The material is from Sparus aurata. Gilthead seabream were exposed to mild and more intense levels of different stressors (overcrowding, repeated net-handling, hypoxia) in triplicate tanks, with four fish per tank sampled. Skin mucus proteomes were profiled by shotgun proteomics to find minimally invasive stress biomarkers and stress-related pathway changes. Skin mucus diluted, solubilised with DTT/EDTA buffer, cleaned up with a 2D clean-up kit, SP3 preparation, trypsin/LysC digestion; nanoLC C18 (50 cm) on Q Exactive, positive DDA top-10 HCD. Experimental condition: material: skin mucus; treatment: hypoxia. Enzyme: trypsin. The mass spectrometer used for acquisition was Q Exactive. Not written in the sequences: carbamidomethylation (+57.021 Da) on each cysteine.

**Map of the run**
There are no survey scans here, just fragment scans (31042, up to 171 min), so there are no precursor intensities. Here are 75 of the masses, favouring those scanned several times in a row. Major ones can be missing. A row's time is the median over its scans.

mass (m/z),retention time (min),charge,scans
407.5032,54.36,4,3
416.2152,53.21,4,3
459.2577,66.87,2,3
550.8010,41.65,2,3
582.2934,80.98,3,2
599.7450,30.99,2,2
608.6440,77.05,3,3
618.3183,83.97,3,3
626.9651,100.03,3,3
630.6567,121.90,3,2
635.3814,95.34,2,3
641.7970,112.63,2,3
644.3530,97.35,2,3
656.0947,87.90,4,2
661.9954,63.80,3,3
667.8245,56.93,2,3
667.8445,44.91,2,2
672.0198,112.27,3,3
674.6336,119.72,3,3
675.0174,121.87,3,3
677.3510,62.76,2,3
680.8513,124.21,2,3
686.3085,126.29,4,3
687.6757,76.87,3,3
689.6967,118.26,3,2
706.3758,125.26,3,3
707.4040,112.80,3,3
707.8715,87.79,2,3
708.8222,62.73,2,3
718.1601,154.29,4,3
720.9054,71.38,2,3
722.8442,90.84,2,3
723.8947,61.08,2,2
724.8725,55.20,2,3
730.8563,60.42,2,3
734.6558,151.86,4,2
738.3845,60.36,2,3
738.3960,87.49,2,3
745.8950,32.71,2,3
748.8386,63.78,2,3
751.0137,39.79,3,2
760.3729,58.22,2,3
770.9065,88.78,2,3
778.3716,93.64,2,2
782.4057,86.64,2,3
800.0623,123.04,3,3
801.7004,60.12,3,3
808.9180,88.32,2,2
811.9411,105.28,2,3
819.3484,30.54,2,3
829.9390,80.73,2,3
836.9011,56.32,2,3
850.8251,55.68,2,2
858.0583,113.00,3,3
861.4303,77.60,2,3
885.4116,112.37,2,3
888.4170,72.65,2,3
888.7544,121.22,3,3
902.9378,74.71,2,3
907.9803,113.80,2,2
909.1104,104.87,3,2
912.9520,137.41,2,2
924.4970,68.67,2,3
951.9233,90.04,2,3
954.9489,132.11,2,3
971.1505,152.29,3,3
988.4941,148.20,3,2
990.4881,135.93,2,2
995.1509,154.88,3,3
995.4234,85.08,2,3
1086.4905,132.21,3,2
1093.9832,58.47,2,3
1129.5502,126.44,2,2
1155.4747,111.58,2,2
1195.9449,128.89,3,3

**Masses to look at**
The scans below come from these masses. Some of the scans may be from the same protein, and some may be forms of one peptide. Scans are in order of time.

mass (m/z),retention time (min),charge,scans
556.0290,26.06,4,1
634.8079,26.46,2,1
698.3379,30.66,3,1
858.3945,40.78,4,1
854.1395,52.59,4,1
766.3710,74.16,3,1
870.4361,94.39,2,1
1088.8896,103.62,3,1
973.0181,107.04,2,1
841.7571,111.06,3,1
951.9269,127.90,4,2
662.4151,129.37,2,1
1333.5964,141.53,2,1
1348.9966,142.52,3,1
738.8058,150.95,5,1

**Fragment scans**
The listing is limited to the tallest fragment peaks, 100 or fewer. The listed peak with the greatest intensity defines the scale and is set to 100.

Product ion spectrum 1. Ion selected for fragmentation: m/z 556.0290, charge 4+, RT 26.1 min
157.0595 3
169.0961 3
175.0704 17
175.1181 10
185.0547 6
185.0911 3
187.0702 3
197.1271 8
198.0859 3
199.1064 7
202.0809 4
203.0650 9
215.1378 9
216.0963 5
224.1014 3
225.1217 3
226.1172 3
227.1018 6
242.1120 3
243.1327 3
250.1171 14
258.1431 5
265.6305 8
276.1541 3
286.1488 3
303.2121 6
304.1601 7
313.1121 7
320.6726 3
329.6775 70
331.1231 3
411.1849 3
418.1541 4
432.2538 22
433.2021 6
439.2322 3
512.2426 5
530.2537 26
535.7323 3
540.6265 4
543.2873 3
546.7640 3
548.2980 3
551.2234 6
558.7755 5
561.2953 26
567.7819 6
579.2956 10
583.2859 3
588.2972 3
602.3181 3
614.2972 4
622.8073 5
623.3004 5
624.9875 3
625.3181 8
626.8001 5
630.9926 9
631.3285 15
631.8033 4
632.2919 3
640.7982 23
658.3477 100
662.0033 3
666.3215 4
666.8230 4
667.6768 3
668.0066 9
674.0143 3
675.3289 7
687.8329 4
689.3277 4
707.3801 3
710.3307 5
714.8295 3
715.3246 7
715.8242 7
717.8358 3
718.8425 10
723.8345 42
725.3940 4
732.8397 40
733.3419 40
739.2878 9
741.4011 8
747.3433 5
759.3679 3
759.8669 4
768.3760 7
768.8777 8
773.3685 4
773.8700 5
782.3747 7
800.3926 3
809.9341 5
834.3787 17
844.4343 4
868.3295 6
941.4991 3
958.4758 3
Annotation:
175.0704  a2
185.0547  b2-H2O
185.0911  int PS
197.1271  int VP
198.0859  int SQ-H2O
199.1064  int PE-CO
203.0650  b2
216.0963  int SQ
227.1018  int PE
286.1488  int ER
303.2121  y2
313.1121  b3-H2O
320.6726  y5-H2O(2+)
329.6775  y5(2+)
331.1231  b3
418.1541  b4
432.2538  y3
512.2426  int PEER
535.7323  b10(2+)
543.2873  y4-H2O
561.2953  y4
630.9926  y17(3+)
631.3285  y17(3+) iso1
640.7982  b12(2+)
658.3477  y5
689.3277  b13(2+)
723.8345  b14-H2O(2+)
732.8397  b14(2+)
733.3419  b14(2+) iso1
741.4011  y13(2+)
773.3685  b15-H2O(2+)
773.8700  b15-H2O(2+) iso1
782.3747  b15(2+)
809.9341  y14(2+)
941.4991  y8
Rank 1: DSQSANHSSRPLPSVPEERK 0.99

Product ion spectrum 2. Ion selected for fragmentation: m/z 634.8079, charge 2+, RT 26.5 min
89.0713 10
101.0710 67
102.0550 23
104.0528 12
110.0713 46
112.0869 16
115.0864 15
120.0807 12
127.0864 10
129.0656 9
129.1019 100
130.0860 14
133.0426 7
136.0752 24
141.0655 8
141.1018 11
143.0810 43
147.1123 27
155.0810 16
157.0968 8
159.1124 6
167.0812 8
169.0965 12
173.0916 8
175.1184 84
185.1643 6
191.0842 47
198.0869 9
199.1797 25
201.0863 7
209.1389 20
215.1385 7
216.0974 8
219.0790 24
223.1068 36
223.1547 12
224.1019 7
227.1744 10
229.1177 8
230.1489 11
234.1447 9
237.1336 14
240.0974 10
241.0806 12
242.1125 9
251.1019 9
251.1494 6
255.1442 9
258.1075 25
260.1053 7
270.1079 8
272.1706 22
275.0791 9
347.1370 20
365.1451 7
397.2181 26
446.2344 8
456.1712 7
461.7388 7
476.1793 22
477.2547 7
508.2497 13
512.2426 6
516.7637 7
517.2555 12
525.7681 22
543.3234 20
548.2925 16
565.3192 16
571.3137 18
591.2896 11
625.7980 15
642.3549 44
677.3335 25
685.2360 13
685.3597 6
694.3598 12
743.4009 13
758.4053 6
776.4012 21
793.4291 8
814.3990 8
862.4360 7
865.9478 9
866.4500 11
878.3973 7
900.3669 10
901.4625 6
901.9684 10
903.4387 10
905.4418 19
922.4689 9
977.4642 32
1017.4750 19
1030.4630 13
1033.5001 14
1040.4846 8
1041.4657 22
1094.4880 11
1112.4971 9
Annotation:
101.0710  immonium Q
102.0550  immonium E
104.0528  immonium M
112.0869  immonium R-NH3
136.0752  immonium Y
175.1184  y1
191.0842  a2
219.0790  b2
347.1370  b3
397.2181  y6(2+)
461.7388  y7(2+)
476.1793  b4
477.2547  y3-NH3
516.7637  y8-H2O(2+)
517.2555  y8-NH3(2+)
525.7681  y8(2+)
548.2925  y4-NH3
565.3192  y4
591.2896  y9(2+)
625.7980  p-H2O(2+)
677.3335  y5-NH3
694.3598  y5
776.4012  y6-NH3
793.4291  y6
905.4418  y7-NH3
922.4689  y7
1033.5001  y8-NH3
1094.4880  b9
Rank 1: SMQEVEAYRR 0.99

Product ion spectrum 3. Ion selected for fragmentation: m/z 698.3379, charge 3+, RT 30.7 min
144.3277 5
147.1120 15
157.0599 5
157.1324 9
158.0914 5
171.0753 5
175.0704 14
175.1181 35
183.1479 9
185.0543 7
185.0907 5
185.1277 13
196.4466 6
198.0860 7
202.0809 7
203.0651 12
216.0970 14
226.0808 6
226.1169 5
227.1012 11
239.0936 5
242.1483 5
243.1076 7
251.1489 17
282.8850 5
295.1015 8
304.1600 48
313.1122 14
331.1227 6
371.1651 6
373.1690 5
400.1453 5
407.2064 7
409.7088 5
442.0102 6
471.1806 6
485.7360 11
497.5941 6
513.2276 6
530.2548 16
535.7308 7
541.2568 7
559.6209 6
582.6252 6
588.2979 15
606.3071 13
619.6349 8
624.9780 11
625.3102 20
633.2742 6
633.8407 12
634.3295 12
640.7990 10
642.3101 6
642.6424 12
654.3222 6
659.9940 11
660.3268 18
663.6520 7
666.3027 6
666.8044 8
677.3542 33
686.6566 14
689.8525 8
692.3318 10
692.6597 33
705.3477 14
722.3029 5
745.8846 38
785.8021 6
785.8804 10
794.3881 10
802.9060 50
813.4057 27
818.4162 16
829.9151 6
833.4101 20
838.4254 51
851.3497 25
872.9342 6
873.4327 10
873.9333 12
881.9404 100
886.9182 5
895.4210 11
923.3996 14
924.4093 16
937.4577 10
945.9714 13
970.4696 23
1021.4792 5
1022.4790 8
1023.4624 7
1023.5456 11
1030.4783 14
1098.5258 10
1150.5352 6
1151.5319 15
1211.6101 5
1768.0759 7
Relative to scan 1, the neutral mass is about 128.10 Da lighter. Recurring here: that scan's b2, b3, b10(2+) and b12(2+). Moved by the same mass, divided by the ion's charge: scan 1's y2 to 175.1181 (y1 here), y3 to 304.1600 (y2 here), y5 to 530.2548 (y4 here), y8 to 813.4057 (y7 here), y13(2+) to 677.3542 (y12(2+) here).
Annotation:
158.0914  y1-NH3
175.0704  a2
175.1181  y1
185.0543  b2-H2O
185.0907  int PS
198.0860  int SQ-H2O
203.0651  b2
216.0970  int SQ
227.1012  int PE
304.1600  y2
313.1122  b3-H2O
331.1227  b3
400.1453  b4-H2O
407.2064  y7(2+)
471.1806  b5-H2O
513.2276  y4-NH3
530.2548  y4
535.7308  b10(2+)
588.2979  y16(3+)
633.8407  y11(2+)
640.7990  b12(2+)
659.9940  y18(3+)
660.3268  y18(3+) iso1
677.3542  y12(2+)
692.3318  p-H2O(3+)
692.6597  p-NH3(3+)
745.8846  y13(2+)
794.3881  y14-NH3(2+)
802.9060  y14(2+)
813.4057  y7
829.9151  y15-NH3(2+)
838.4254  y15(2+)
872.9342  y16-H2O(2+)
873.4327  y16-NH3(2+)
873.9333  y16-NH3(2+) iso1
881.9404  y16(2+)
895.4210  b17(2+)
937.4577  y17-NH3(2+)
945.9714  y17(2+)
1023.5456  y9
Rank 1: DSQSANHSSRPLPSVPEER 0.99

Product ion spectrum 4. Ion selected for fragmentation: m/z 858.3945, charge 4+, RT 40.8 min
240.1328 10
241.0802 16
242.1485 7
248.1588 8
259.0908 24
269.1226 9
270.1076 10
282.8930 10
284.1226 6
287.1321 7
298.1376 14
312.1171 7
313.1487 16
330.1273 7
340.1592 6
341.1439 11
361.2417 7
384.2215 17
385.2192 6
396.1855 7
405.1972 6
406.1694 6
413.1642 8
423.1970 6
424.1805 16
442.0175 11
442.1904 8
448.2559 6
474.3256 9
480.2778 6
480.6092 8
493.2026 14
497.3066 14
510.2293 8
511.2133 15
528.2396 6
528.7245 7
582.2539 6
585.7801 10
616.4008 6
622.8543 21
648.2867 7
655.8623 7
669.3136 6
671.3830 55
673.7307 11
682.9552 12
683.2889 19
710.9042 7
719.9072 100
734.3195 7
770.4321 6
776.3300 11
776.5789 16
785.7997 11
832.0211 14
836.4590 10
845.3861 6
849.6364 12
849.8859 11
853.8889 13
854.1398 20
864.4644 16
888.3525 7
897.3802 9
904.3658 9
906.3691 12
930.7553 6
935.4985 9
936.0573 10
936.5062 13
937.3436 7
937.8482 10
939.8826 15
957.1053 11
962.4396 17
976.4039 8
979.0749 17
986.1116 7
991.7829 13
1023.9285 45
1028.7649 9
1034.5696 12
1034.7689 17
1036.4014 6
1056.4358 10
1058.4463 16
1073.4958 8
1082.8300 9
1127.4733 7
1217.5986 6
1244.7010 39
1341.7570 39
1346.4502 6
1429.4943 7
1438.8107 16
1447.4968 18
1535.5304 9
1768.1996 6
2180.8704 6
Annotation:
248.1588  y2
269.1226  b3-H2O
270.1076  b3-NH3
287.1321  b3
340.1592  b4-H2O
341.1439  b4-NH3
385.2192  y3
442.1904  b5-NH3
480.2778  y13(3+)
480.6092  y13(3+) iso1
528.2396  b6-H2O
622.8543  y11(2+)
671.3830  y12(2+)
710.9042  y13-H2O(2+)
719.9072  y13(2+)
770.4321  y14(2+)
853.8889  p-H2O(4+)
854.1398  p-NH3(4+)
864.4644  y7
935.4985  y8
937.3436  b20-H2O(2+)
937.8482  b20-NH3(2+)
962.4396  y28(3+)
1034.5696  y9
1036.4014  b22-H2O(2+)
1244.7010  y11
1341.7570  y12
1438.8107  y13
Rank 1: QGTATSPSGGKGGDDDDDDDTPPPIVAPRPEHTK 0.90

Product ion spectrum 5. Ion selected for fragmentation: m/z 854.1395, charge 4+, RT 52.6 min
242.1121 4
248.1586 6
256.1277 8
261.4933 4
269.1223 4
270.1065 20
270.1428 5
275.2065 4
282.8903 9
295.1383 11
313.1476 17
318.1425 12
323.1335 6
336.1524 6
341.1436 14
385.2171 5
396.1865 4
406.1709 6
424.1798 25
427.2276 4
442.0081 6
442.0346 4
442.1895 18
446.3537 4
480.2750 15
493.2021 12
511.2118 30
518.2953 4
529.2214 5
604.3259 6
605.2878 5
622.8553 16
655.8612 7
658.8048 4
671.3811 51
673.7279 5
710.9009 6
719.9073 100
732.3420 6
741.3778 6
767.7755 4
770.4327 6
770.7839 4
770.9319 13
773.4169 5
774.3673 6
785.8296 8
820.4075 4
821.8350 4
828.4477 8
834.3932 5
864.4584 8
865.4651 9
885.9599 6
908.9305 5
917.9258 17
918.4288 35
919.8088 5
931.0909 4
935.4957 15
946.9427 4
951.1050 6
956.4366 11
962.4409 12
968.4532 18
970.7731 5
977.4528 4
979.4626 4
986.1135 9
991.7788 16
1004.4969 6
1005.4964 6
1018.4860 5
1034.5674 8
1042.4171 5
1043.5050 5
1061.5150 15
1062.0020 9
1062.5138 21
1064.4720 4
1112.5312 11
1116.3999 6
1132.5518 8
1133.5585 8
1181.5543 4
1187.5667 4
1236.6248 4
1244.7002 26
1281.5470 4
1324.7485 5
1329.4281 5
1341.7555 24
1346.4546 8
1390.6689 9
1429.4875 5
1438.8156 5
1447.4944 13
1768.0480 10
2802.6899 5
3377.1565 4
Relative to scan 4, this peptide measures about 17.02 Da lighter. The peaks in common include that scan's y11(2+), y12, y12(2+), y13, y13(2+), y13(3+), y14(2+) and y28(3+). Shifted by that mass: scan 4's b3 to 270.1065.
Annotation:
242.1121  a3
248.1586  y2
270.1065  b3
313.1476  a4
323.1335  b4-H2O
341.1436  b4
385.2171  y3
424.1798  b5-H2O
427.2276  int PSGGK
442.1895  b5
480.2750  y13(3+)
511.2118  b6-H2O
529.2214  b6
622.8553  y11(2+)
671.3811  y12(2+)
710.9009  y13-H2O(2+)
719.9073  y13(2+)
770.4327  y14(2+)
864.4584  y7
865.4651  y7 iso1
935.4957  y8
962.4409  y28(3+)
1034.5674  y9
1244.7002  y11
1341.7555  y12
1438.8156  y13
Rank 1: [-17.0265]-QGTATSPSGGKGGDDDDDDDTPPPIVAPRPEHTK 0.90

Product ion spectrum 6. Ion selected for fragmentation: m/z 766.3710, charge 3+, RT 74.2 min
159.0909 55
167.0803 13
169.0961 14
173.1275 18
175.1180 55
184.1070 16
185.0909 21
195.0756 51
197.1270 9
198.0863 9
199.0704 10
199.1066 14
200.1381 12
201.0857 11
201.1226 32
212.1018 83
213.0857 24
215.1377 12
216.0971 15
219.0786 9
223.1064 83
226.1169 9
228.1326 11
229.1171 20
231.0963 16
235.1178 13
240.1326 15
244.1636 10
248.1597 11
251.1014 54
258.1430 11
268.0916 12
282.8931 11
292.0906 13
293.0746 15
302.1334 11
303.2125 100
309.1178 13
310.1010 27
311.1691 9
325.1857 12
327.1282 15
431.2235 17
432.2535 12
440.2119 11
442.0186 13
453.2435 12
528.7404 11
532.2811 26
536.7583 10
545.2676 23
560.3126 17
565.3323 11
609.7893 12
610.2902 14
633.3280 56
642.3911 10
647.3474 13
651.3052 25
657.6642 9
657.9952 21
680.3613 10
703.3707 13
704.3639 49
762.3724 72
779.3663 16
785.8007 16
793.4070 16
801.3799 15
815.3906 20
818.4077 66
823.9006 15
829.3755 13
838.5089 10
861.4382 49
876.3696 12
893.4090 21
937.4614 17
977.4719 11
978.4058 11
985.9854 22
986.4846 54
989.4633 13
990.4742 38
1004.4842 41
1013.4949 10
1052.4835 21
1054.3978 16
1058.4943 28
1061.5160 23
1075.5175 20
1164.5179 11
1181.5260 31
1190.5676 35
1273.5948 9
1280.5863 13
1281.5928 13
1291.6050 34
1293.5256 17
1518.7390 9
Annotation:
175.1180  y1
184.1070  a2
185.0909  int PD-CO
195.0756  b2-NH3
197.1270  int LT-H2O
198.0863  int TGG-H2O
200.1381  int NI-CO
201.0857  int EA
201.1226  int EV-CO
212.1018  b2
213.0857  int PD
215.1377  int LT
216.0971  int TGG
228.1326  int NI
229.1171  int EV
231.0963  int TE
302.1334  int TEA
303.2125  y2
309.1178  b3-H2O
310.1010  b3-NH3
325.1857  int PNI
327.1282  b3
431.2235  y8(2+)
440.2119  int DPNI
453.2435  int PNIQ
532.2811  y5
633.3280  y6
651.3052  b6
657.6642  y18(3+)
657.9952  y18(3+) iso1
762.3724  y7
779.3663  b7
815.3906  y15-NH3(2+)
823.9006  y15(2+)
861.4382  y8
893.4090  b8
937.4614  y17(2+)
977.4719  y18-NH3(2+)
985.9854  y18(2+)
989.4633  b9-NH3
990.4742  y9
1061.5160  y10
1190.5676  y11
1273.5948  y12-H2O
1291.6050  y12
1518.7390  y14
Rank 1: NPDPNIQNLTEAEVETGGDKR 0.99

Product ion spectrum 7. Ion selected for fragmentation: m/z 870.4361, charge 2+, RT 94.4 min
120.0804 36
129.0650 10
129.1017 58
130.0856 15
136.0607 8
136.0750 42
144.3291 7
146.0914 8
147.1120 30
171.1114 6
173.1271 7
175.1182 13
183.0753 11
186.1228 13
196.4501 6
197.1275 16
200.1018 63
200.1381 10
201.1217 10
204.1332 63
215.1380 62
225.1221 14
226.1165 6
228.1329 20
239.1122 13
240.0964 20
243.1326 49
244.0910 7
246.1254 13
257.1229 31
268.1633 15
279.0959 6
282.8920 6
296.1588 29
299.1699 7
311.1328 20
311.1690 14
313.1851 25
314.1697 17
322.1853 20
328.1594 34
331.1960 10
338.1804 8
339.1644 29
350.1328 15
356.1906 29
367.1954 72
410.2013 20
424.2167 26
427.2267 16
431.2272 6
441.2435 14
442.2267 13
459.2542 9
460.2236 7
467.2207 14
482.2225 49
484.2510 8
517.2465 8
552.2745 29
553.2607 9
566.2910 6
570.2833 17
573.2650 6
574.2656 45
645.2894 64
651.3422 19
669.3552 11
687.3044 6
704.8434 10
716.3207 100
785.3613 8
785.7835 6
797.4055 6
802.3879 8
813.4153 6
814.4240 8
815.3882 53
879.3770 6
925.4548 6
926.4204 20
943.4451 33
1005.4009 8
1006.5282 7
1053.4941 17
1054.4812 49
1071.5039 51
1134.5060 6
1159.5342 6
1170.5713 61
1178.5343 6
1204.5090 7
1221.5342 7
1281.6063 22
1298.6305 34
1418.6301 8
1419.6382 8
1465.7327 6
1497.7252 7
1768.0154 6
Annotation:
129.1017  y1-H2O
130.0856  y1-NH3
136.0750  immonium Y
147.1120  y1
171.1114  int VA
186.1228  y2-H2O
200.1018  int AQ
200.1381  int QV-CO
204.1332  y2
215.1380  a2
225.1221  b2-H2O
228.1329  int QV
243.1326  b2
257.1229  int QQ
279.0959  int YD
296.1588  b3-H2O
299.1699  int QVA
313.1851  int LAQ
314.1697  b3
328.1594  int AQQ
350.1328  int AYD
356.1906  int QQV
367.1954  y3
424.2167  b4-H2O
427.2267  int AQQV
441.2435  int LAQQ
442.2267  b4
482.2225  y4
484.2510  int QQVQ
552.2745  b5-H2O
553.2607  b5-NH3
570.2833  b5
645.2894  y5
651.3422  b6-H2O
669.3552  b6
704.8434  y12-H2O(2+)
716.3207  y6
797.4055  b7
815.3882  y7
926.4204  y8-NH3
943.4451  y8
1006.5282  b9-H2O
1053.4941  y9-H2O
1054.4812  y9-NH3
1071.5039  y9
1170.5713  y10
1281.6063  y11-NH3
1298.6305  y11
1497.7252  y13
Rank 1: ELAQQVQQVAYDYGK 0.99

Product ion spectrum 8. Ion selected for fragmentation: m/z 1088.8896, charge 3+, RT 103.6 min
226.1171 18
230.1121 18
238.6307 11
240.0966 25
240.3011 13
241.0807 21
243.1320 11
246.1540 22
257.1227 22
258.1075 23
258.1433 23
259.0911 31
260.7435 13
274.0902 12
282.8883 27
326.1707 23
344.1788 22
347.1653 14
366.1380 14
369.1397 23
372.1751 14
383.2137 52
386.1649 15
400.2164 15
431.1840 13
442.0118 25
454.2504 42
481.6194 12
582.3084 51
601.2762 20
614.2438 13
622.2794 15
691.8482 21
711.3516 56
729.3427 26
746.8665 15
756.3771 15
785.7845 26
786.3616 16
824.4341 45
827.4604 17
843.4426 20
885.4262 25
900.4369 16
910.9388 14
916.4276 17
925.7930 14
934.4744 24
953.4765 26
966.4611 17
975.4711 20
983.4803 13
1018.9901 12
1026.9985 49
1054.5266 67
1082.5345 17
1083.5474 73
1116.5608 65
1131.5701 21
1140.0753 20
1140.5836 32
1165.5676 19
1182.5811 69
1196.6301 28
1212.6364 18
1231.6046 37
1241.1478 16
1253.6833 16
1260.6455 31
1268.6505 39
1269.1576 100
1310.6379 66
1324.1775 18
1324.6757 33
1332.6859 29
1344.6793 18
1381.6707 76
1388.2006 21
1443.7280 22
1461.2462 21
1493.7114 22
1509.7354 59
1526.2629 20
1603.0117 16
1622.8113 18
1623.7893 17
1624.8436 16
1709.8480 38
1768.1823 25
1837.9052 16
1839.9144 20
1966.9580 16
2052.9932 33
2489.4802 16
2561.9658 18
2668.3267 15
Annotation:
230.1121  int QT
240.0966  int EQ-H2O
241.0807  int EE-H2O
243.1320  int LE
246.1540  y2
257.1227  int QQ
258.1075  int EQ
258.1433  int GSL
259.0911  int EE
326.1707  b3-H2O
344.1788  b3
372.1751  int LEE
383.2137  y3
386.1649  int EQQ
400.2164  int SLQA
431.1840  int SQQS
454.2504  y4
582.3084  y5
601.2762  b5
711.3516  y6
729.3427  b6
746.8665  y13-NH3(2+)
786.3616  b7
824.4341  y7
910.9388  y16-NH3(2+)
953.4765  y8
983.4803  y17(2+)
1026.9985  y18(2+)
1054.5266  y9
1082.5345  b10-NH3
1083.5474  y19(2+)
1131.5701  y20-NH3(2+)
1140.0753  y20(2+)
1140.5836  y20(2+) iso1
1165.5676  y10-NH3
1182.5811  y10
1196.6301  y21(2+)
1212.6364  b11
1268.6505  y23(2+)
1269.1576  y23(2+) iso1
1310.6379  y11
1324.1775  y24-NH3(2+)
1324.6757  y24-NH3(2+) iso1
1332.6859  y24(2+)
1381.6707  y12
1388.2006  y25-NH3(2+)
1461.2462  y26(2+)
1509.7354  y13
1622.8113  y14
1709.8480  y15
1837.9052  y16
2052.9932  y18
Rank 1: TLEEQQGSLLLSQQSLQAQQTELEQAHAR 0.99

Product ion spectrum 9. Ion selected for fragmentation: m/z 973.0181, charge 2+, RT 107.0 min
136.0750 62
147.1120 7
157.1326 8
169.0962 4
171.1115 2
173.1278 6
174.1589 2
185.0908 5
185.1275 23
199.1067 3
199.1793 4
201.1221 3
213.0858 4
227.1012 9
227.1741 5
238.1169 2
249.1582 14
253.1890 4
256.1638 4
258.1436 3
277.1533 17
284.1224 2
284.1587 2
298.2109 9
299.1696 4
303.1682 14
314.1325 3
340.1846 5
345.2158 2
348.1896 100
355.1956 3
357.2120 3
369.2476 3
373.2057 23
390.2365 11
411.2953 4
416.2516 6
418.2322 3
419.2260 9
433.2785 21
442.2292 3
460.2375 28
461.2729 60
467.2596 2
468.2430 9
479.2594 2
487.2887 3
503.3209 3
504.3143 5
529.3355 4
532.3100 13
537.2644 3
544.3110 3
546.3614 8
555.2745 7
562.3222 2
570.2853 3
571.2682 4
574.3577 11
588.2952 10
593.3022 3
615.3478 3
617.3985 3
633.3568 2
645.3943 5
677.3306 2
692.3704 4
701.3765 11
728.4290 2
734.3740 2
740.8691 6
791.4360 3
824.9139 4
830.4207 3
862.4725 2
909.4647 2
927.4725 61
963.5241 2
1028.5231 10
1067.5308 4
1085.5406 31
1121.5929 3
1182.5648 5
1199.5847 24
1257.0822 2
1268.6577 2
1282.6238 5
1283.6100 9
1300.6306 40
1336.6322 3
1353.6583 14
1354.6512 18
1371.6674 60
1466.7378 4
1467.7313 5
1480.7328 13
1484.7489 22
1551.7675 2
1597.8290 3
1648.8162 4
Annotation:
136.0750  immonium Y
147.1120  y1
157.1326  a2
185.0908  int SP
185.1275  b2
199.1067  int TP
199.1793  int LI-CO
227.1012  int PE
227.1741  int LI
249.1582  int LY-CO
258.1436  y2-H2O
277.1533  int LY
298.2109  int LIA
314.1325  int SPE
340.1846  int PEL
348.1896  b3
355.1956  y3-H2O
373.2057  y3
390.2365  int LYL
433.2785  a4
442.2292  y4-H2O
460.2375  y4
461.2729  b4
468.2430  int PELQ
503.3209  int LYLI
546.3614  a5
555.2745  int PELQS
570.2853  y5-H2O
571.2682  y5-NH3
574.3577  b5
588.2952  y5
617.3985  a6
645.3943  b6
677.3306  y13-H2O(2+)
701.3765  y6
728.4290  b7-H2O
830.4207  y7
909.4647  y8-H2O
927.4725  y8
1028.5231  y9
1067.5308  y10-H2O
1085.5406  y10
1182.5648  y11-NH3
1199.5847  y11
1282.6238  y12-H2O
1283.6100  y12-NH3
1300.6306  y12
1353.6583  y13-H2O
1354.6512  y13-NH3
1371.6674  y13
1466.7378  y14-H2O
1467.7313  y14-NH3
1484.7489  y14
1597.8290  y15
Rank 1: ALYLIATNGTPELQSPEK 0.99
Probable second peptide in the scan: IGQPAPDFSATAVVNGQFK, 2+, precursor 974.00. Ions: b2 171.1115, b3 299.1696, b5 467.2596, y4 479.2594, y5 593.3022, y6 692.3704, y7 791.4360, y8 862.4725, y9 963.5241, y11 1121.5929, y12 1268.6577, y14 1480.7328, y15 1551.7675, y16 1648.8162

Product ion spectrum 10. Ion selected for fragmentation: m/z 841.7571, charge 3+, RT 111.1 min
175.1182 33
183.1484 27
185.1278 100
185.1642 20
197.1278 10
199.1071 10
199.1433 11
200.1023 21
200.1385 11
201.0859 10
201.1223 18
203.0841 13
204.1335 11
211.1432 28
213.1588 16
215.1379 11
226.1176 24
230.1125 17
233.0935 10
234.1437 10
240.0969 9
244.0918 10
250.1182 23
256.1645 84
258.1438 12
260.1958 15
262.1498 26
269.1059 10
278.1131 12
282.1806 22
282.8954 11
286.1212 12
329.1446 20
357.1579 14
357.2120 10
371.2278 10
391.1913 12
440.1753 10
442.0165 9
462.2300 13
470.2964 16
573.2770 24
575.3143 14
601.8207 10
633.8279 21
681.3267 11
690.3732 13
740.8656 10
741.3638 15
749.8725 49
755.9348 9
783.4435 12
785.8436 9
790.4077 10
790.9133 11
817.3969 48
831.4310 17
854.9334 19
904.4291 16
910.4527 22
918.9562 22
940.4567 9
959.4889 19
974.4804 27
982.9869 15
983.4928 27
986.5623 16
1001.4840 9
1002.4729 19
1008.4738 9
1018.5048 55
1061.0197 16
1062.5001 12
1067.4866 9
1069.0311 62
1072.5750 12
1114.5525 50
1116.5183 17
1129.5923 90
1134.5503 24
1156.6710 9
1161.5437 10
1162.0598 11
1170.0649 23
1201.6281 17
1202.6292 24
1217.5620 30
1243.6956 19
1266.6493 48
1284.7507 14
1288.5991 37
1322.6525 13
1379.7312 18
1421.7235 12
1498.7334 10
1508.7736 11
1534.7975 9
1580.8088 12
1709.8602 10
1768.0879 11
Annotation:
175.1182  y1
185.1278  b2
200.1023  int AQ
201.0859  int EA
203.0841  int AM
233.0935  int MT
256.1645  b3
262.1498  y2
329.1446  int QEA
391.1913  y3
462.2300  y4
575.3143  y5
633.8279  y11(2+)
690.3732  y12(2+)
790.4077  y14(2+)
790.9133  y14(2+) iso1
831.4310  y7
854.9334  y15(2+)
910.4527  y16-NH3(2+)
918.9562  y16(2+)
959.4889  y8
974.4804  y17-NH3(2+)
982.9869  y17(2+)
983.4928  y17(2+) iso1
1018.5048  y18(2+)
1069.0311  y19(2+)
1072.5750  y9
1129.5923  y10
1134.5503  y20(2+)
1161.5437  y21-NH3(2+)
1170.0649  y21(2+)
1266.6493  y11
1379.7312  y12
1508.7736  y13
Rank 1: LAAMTAQQEAELHGLQQQLAESR 0.99

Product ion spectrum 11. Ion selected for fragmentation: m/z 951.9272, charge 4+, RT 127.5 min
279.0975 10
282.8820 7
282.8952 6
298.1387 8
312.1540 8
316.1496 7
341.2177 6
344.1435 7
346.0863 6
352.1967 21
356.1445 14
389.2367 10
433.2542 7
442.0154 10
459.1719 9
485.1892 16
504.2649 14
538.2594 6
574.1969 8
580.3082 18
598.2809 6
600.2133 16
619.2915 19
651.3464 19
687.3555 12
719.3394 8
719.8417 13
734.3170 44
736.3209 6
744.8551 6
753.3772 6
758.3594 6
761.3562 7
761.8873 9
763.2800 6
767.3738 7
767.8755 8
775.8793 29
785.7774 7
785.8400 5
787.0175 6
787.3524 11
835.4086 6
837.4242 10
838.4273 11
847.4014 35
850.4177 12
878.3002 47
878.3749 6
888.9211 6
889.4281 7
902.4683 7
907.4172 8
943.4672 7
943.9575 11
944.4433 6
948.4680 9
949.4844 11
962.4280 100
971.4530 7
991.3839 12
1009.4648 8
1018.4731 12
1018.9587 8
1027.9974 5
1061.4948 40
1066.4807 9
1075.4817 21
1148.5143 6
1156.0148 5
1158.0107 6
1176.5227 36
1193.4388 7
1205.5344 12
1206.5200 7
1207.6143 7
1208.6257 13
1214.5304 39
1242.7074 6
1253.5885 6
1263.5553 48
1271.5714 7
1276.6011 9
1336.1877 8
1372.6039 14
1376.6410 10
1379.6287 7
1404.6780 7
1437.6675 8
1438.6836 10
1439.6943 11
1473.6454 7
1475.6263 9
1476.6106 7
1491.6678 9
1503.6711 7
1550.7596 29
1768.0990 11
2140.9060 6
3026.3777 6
Annotation: none
Rank 1: none found

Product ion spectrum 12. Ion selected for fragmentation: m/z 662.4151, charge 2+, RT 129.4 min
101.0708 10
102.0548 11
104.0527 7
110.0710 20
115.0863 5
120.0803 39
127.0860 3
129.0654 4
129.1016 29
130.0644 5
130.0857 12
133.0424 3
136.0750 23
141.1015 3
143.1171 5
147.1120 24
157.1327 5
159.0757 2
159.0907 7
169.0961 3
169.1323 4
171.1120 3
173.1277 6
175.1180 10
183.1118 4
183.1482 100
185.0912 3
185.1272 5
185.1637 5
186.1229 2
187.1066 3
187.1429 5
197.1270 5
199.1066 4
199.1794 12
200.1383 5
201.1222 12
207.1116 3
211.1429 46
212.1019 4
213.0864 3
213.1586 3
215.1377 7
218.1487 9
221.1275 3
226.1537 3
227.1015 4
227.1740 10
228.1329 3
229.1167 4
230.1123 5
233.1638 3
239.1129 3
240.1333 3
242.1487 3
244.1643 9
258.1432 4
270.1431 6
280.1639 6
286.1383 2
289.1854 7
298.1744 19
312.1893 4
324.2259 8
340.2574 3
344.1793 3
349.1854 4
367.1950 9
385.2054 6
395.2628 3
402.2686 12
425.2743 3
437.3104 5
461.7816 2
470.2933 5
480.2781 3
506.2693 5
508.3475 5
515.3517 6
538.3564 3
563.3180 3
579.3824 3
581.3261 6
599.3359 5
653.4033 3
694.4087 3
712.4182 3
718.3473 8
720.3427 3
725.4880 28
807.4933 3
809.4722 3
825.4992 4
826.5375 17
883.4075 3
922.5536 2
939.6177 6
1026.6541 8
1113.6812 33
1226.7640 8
Annotation:
129.1016  y1-H2O
130.0857  y1-NH3
147.1120  y1
157.1327  int LA-CO
171.1120  int TP-CO
183.1482  a2
185.1272  int LA
187.1429  int LT-CO
197.1270  int LT-H2O
199.1066  int TP
199.1794  int LI-CO
200.1383  y2-H2O
201.1222  y2-NH3
211.1429  b2
215.1377  int LT
218.1487  y2
227.1740  int LI
280.1639  b3-H2O
289.1854  y3
298.1744  b3
312.1893  int LTP
324.2259  int PLI
340.2574  int LIL
367.1950  b4-H2O
385.2054  b4
402.2686  y4
425.2743  int LTPL
437.3104  int PLIL
480.2781  b5-H2O
508.3475  int PLILA
515.3517  y5
579.3824  int PLILAA
581.3261  b6-H2O
599.3359  b6
653.4033  p-H2O(2+)
725.4880  y7
809.4722  b8
826.5375  y8
922.5536  b9
939.6177  y9
1026.6541  y10
1113.6812  y11
1226.7640  y12
Rank 1: PLSSLTPLILAAK 0.99

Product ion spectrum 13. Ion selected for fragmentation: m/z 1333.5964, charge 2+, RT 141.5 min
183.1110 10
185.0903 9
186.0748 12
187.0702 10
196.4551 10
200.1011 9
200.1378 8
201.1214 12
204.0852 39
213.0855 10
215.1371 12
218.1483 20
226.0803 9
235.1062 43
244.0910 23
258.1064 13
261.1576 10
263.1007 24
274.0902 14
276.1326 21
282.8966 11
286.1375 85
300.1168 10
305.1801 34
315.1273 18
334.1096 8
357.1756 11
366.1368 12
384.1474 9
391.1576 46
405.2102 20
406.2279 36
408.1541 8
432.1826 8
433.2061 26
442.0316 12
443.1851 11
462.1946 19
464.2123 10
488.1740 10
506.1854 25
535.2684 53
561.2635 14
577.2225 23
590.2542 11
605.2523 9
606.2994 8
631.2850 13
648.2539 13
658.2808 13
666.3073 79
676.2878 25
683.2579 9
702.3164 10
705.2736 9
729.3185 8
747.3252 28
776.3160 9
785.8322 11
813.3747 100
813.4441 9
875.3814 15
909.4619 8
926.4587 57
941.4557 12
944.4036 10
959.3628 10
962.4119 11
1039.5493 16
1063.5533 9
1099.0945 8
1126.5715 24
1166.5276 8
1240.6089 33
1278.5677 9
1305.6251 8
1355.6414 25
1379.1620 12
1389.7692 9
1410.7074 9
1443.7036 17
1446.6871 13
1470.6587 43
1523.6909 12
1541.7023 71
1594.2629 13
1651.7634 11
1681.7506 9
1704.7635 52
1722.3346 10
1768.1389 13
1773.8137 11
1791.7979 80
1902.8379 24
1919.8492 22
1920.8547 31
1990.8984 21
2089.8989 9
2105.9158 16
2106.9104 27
Annotation:
187.0702  int DA
200.1011  int AQ
200.1378  y2-H2O
201.1214  y2-NH3
218.1483  y2
235.1062  int YA
244.0910  int QD
261.1576  int LF
263.1007  int DF
276.1326  int FQ
286.1375  b3
305.1801  y3
315.1273  int QDA
391.1576  int DFQ
405.2102  a4
406.2279  y4
408.1541  int FME
433.2061  b4
443.1851  int QDAQ
462.1946  int FQDA
506.1854  int DFQD
535.2684  y5
561.2635  b5
658.2808  b6-H2O
666.3073  y6
676.2878  b6
729.3185  b7-H2O
747.3252  b7
813.3747  y7
875.3814  b8
926.4587  y8
944.4036  b9-H2O
962.4119  b9
1039.5493  y9
1126.5715  y10
1240.6089  y11
1355.6414  y12
1470.6587  y13
1523.6909  y14-H2O
1541.7023  y14
1704.7635  y15
1791.7979  y16
1902.8379  y17-NH3
1919.8492  y17
1920.8547  y17 iso1
1990.8984  y18
2105.9158  y19
2106.9104  y19 iso1
Rank 1: AVDFQDAQSYADDNSLLFMETSAK 0.99

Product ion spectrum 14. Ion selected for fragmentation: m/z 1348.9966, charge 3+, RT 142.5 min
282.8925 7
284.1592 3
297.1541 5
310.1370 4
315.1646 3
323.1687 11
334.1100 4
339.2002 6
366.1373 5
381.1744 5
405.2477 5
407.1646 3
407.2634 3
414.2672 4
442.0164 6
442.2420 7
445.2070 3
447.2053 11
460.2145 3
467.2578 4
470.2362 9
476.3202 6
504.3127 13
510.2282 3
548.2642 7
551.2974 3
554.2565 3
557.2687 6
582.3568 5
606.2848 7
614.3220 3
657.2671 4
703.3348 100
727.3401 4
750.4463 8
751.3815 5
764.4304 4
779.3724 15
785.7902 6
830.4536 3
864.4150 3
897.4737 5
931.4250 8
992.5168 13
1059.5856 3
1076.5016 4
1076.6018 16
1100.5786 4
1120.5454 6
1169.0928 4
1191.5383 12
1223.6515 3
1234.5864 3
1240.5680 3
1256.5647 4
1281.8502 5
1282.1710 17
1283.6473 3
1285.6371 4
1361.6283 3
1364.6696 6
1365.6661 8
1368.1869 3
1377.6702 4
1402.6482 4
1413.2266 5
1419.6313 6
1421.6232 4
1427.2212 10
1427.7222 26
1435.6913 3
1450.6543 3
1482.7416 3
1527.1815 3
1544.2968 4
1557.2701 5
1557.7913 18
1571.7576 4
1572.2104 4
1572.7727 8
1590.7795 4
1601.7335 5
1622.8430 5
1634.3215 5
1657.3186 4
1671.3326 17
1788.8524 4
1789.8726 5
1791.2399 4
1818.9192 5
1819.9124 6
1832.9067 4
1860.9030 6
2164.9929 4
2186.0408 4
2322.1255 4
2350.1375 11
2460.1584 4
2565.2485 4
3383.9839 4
Annotation:
297.1541  int QAP
323.1687  int PPQ
381.1744  y3
405.2477  int PPPL
407.2634  int PPLV
445.2070  int FPQ[+0.9840]A
460.2145  int PQFS
470.2362  int PPQF
504.3127  int PPPLV
557.2687  int PPQFS
606.2848  y5
703.3348  y6
751.3815  a9
779.3724  b9
931.4250  y8
1076.5016  y9-H2O
1120.5454  b12
1191.5383  y10
1283.6473  y23-H2O(2+)
1364.6696  b14
1365.6661  b14 iso1
1427.7222  b28(2+)
1482.7416  y13-H2O
1557.7913  b30(2+)
1572.7727  b16-H2O
1590.7795  b16
1789.8726  b18
1832.9067  b35(2+)
1860.9030  b19
Rank 1: VGAQTGAGHPPFPFPQ[+0.9840]AQAPQQHPPPLVPYPMPPQFSQ 0.50; or VGAQTGAGHPPFPFPQAQ[+0.9840]APQQHPPPLVPYPMPPQFSQ 0.30; or VGAQTGAGHPPFPFPQAQAPQQHPPPLVPYPMPPQFSQ selected as M+1 0.05; or another sequence or form 0.15

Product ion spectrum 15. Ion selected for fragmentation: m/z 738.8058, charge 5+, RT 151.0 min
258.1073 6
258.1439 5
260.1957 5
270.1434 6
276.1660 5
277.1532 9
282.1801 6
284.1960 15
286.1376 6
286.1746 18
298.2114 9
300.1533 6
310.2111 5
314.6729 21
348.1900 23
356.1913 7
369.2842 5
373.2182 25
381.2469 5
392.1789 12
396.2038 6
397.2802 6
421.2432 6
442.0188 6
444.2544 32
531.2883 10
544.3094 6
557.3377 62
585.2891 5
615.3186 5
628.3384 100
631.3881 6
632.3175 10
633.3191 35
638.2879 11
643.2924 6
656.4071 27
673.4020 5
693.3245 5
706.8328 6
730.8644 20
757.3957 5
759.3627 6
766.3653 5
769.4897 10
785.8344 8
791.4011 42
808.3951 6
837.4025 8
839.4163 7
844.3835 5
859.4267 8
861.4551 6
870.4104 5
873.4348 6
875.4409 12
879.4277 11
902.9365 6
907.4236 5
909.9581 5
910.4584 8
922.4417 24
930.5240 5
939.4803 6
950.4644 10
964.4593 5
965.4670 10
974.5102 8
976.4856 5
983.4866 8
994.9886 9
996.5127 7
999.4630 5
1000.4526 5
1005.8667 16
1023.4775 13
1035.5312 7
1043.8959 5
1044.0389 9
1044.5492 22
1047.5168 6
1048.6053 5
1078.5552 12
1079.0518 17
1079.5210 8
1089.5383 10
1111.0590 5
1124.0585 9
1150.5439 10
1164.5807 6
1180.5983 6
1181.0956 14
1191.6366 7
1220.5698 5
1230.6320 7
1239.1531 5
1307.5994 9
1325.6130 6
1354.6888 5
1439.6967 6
Annotation:
270.1434  int APT
276.1660  y2
282.1801  int LPA
284.1960  int AIV
286.1746  b3
348.1900  int LAY
356.1913  y3-NH3
373.2182  y3
381.2469  int PAIV
397.2802  int LVLA
444.2544  y4
544.3094  b5-H2O
557.3377  y5
631.3881  int PAIVHI
656.4071  y6
769.4897  y7
939.4803  y17-NH3(2+)
974.5102  b26(3+)
996.5127  y18(2+)
1005.8667  y27(3+)
1239.1531  b22-NH3(2+)
Rank 1: TLAYLLPAIVHIQHQPFLEHGDGPICLVLAPTR 0.90

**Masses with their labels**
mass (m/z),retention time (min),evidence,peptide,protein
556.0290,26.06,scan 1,DSQSANHSSRPLPSVPEERK,PAK2
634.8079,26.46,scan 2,SMQEVEAYRR,DDX5
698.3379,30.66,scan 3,DSQSANHSSRPLPSVPEER,PAK2
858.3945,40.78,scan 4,QGTATSPSGGKGGDDDDDDDTPPPIVAPRPEHTK,PAK2
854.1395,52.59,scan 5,[-17.0265]-QGTATSPSGGKGGDDDDDDDTPPPIVAPRPEHTK,PAK2
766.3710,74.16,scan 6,NPDPNIQNLTEAEVETGGDKR,GCC1
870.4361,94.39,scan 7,ELAQQVQQVAYDYGK,a variant or close relative of DDX5
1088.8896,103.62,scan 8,TLEEQQGSLLLSQQSLQAQQTELEQAHAR,TRIP11
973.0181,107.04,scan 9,ALYLIATNGTPELQSPEK,PAK2
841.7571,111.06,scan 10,LAAMTAQQEAELHGLQQQLAESR,GCC1
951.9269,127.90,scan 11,unlabelled,-
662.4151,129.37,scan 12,PLSSLTPLILAAK,PAK2
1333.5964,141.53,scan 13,AVDFQDAQSYADDNSLLFMETSAK,RAB5A
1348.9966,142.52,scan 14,VGAQTGAGHPPFPFPQ[+0.9840]AQAPQQHPPPLVPYPMPPQFSQ (modification uncertain),DDX5
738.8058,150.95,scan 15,TLAYLLPAIVHIQHQPFLEHGDGPICLVLAPTR,a variant or close relative of DDX5

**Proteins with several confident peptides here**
- Scans 1, 3, 4, 5, 9 and 12: 5 peptides of non-specific serine/threonine protein kinase (PAK2, A0A671VCP9). These scans cover residues 27-46, 165-198, 455-472 and 509-521 of its 528 residues.
- Scans 2, 7, 14 and 15: 4 peptides of RNA helicase (DDX5, A0A671TY49) or of its close relatives.
- Scans 6 and 10: 2 peptides of GRIP and coiled-coil domain-containing protein 1 (GCC1, A0A671UDI2). These scans cover residues 209-231 and 455-475 of its 769 residues.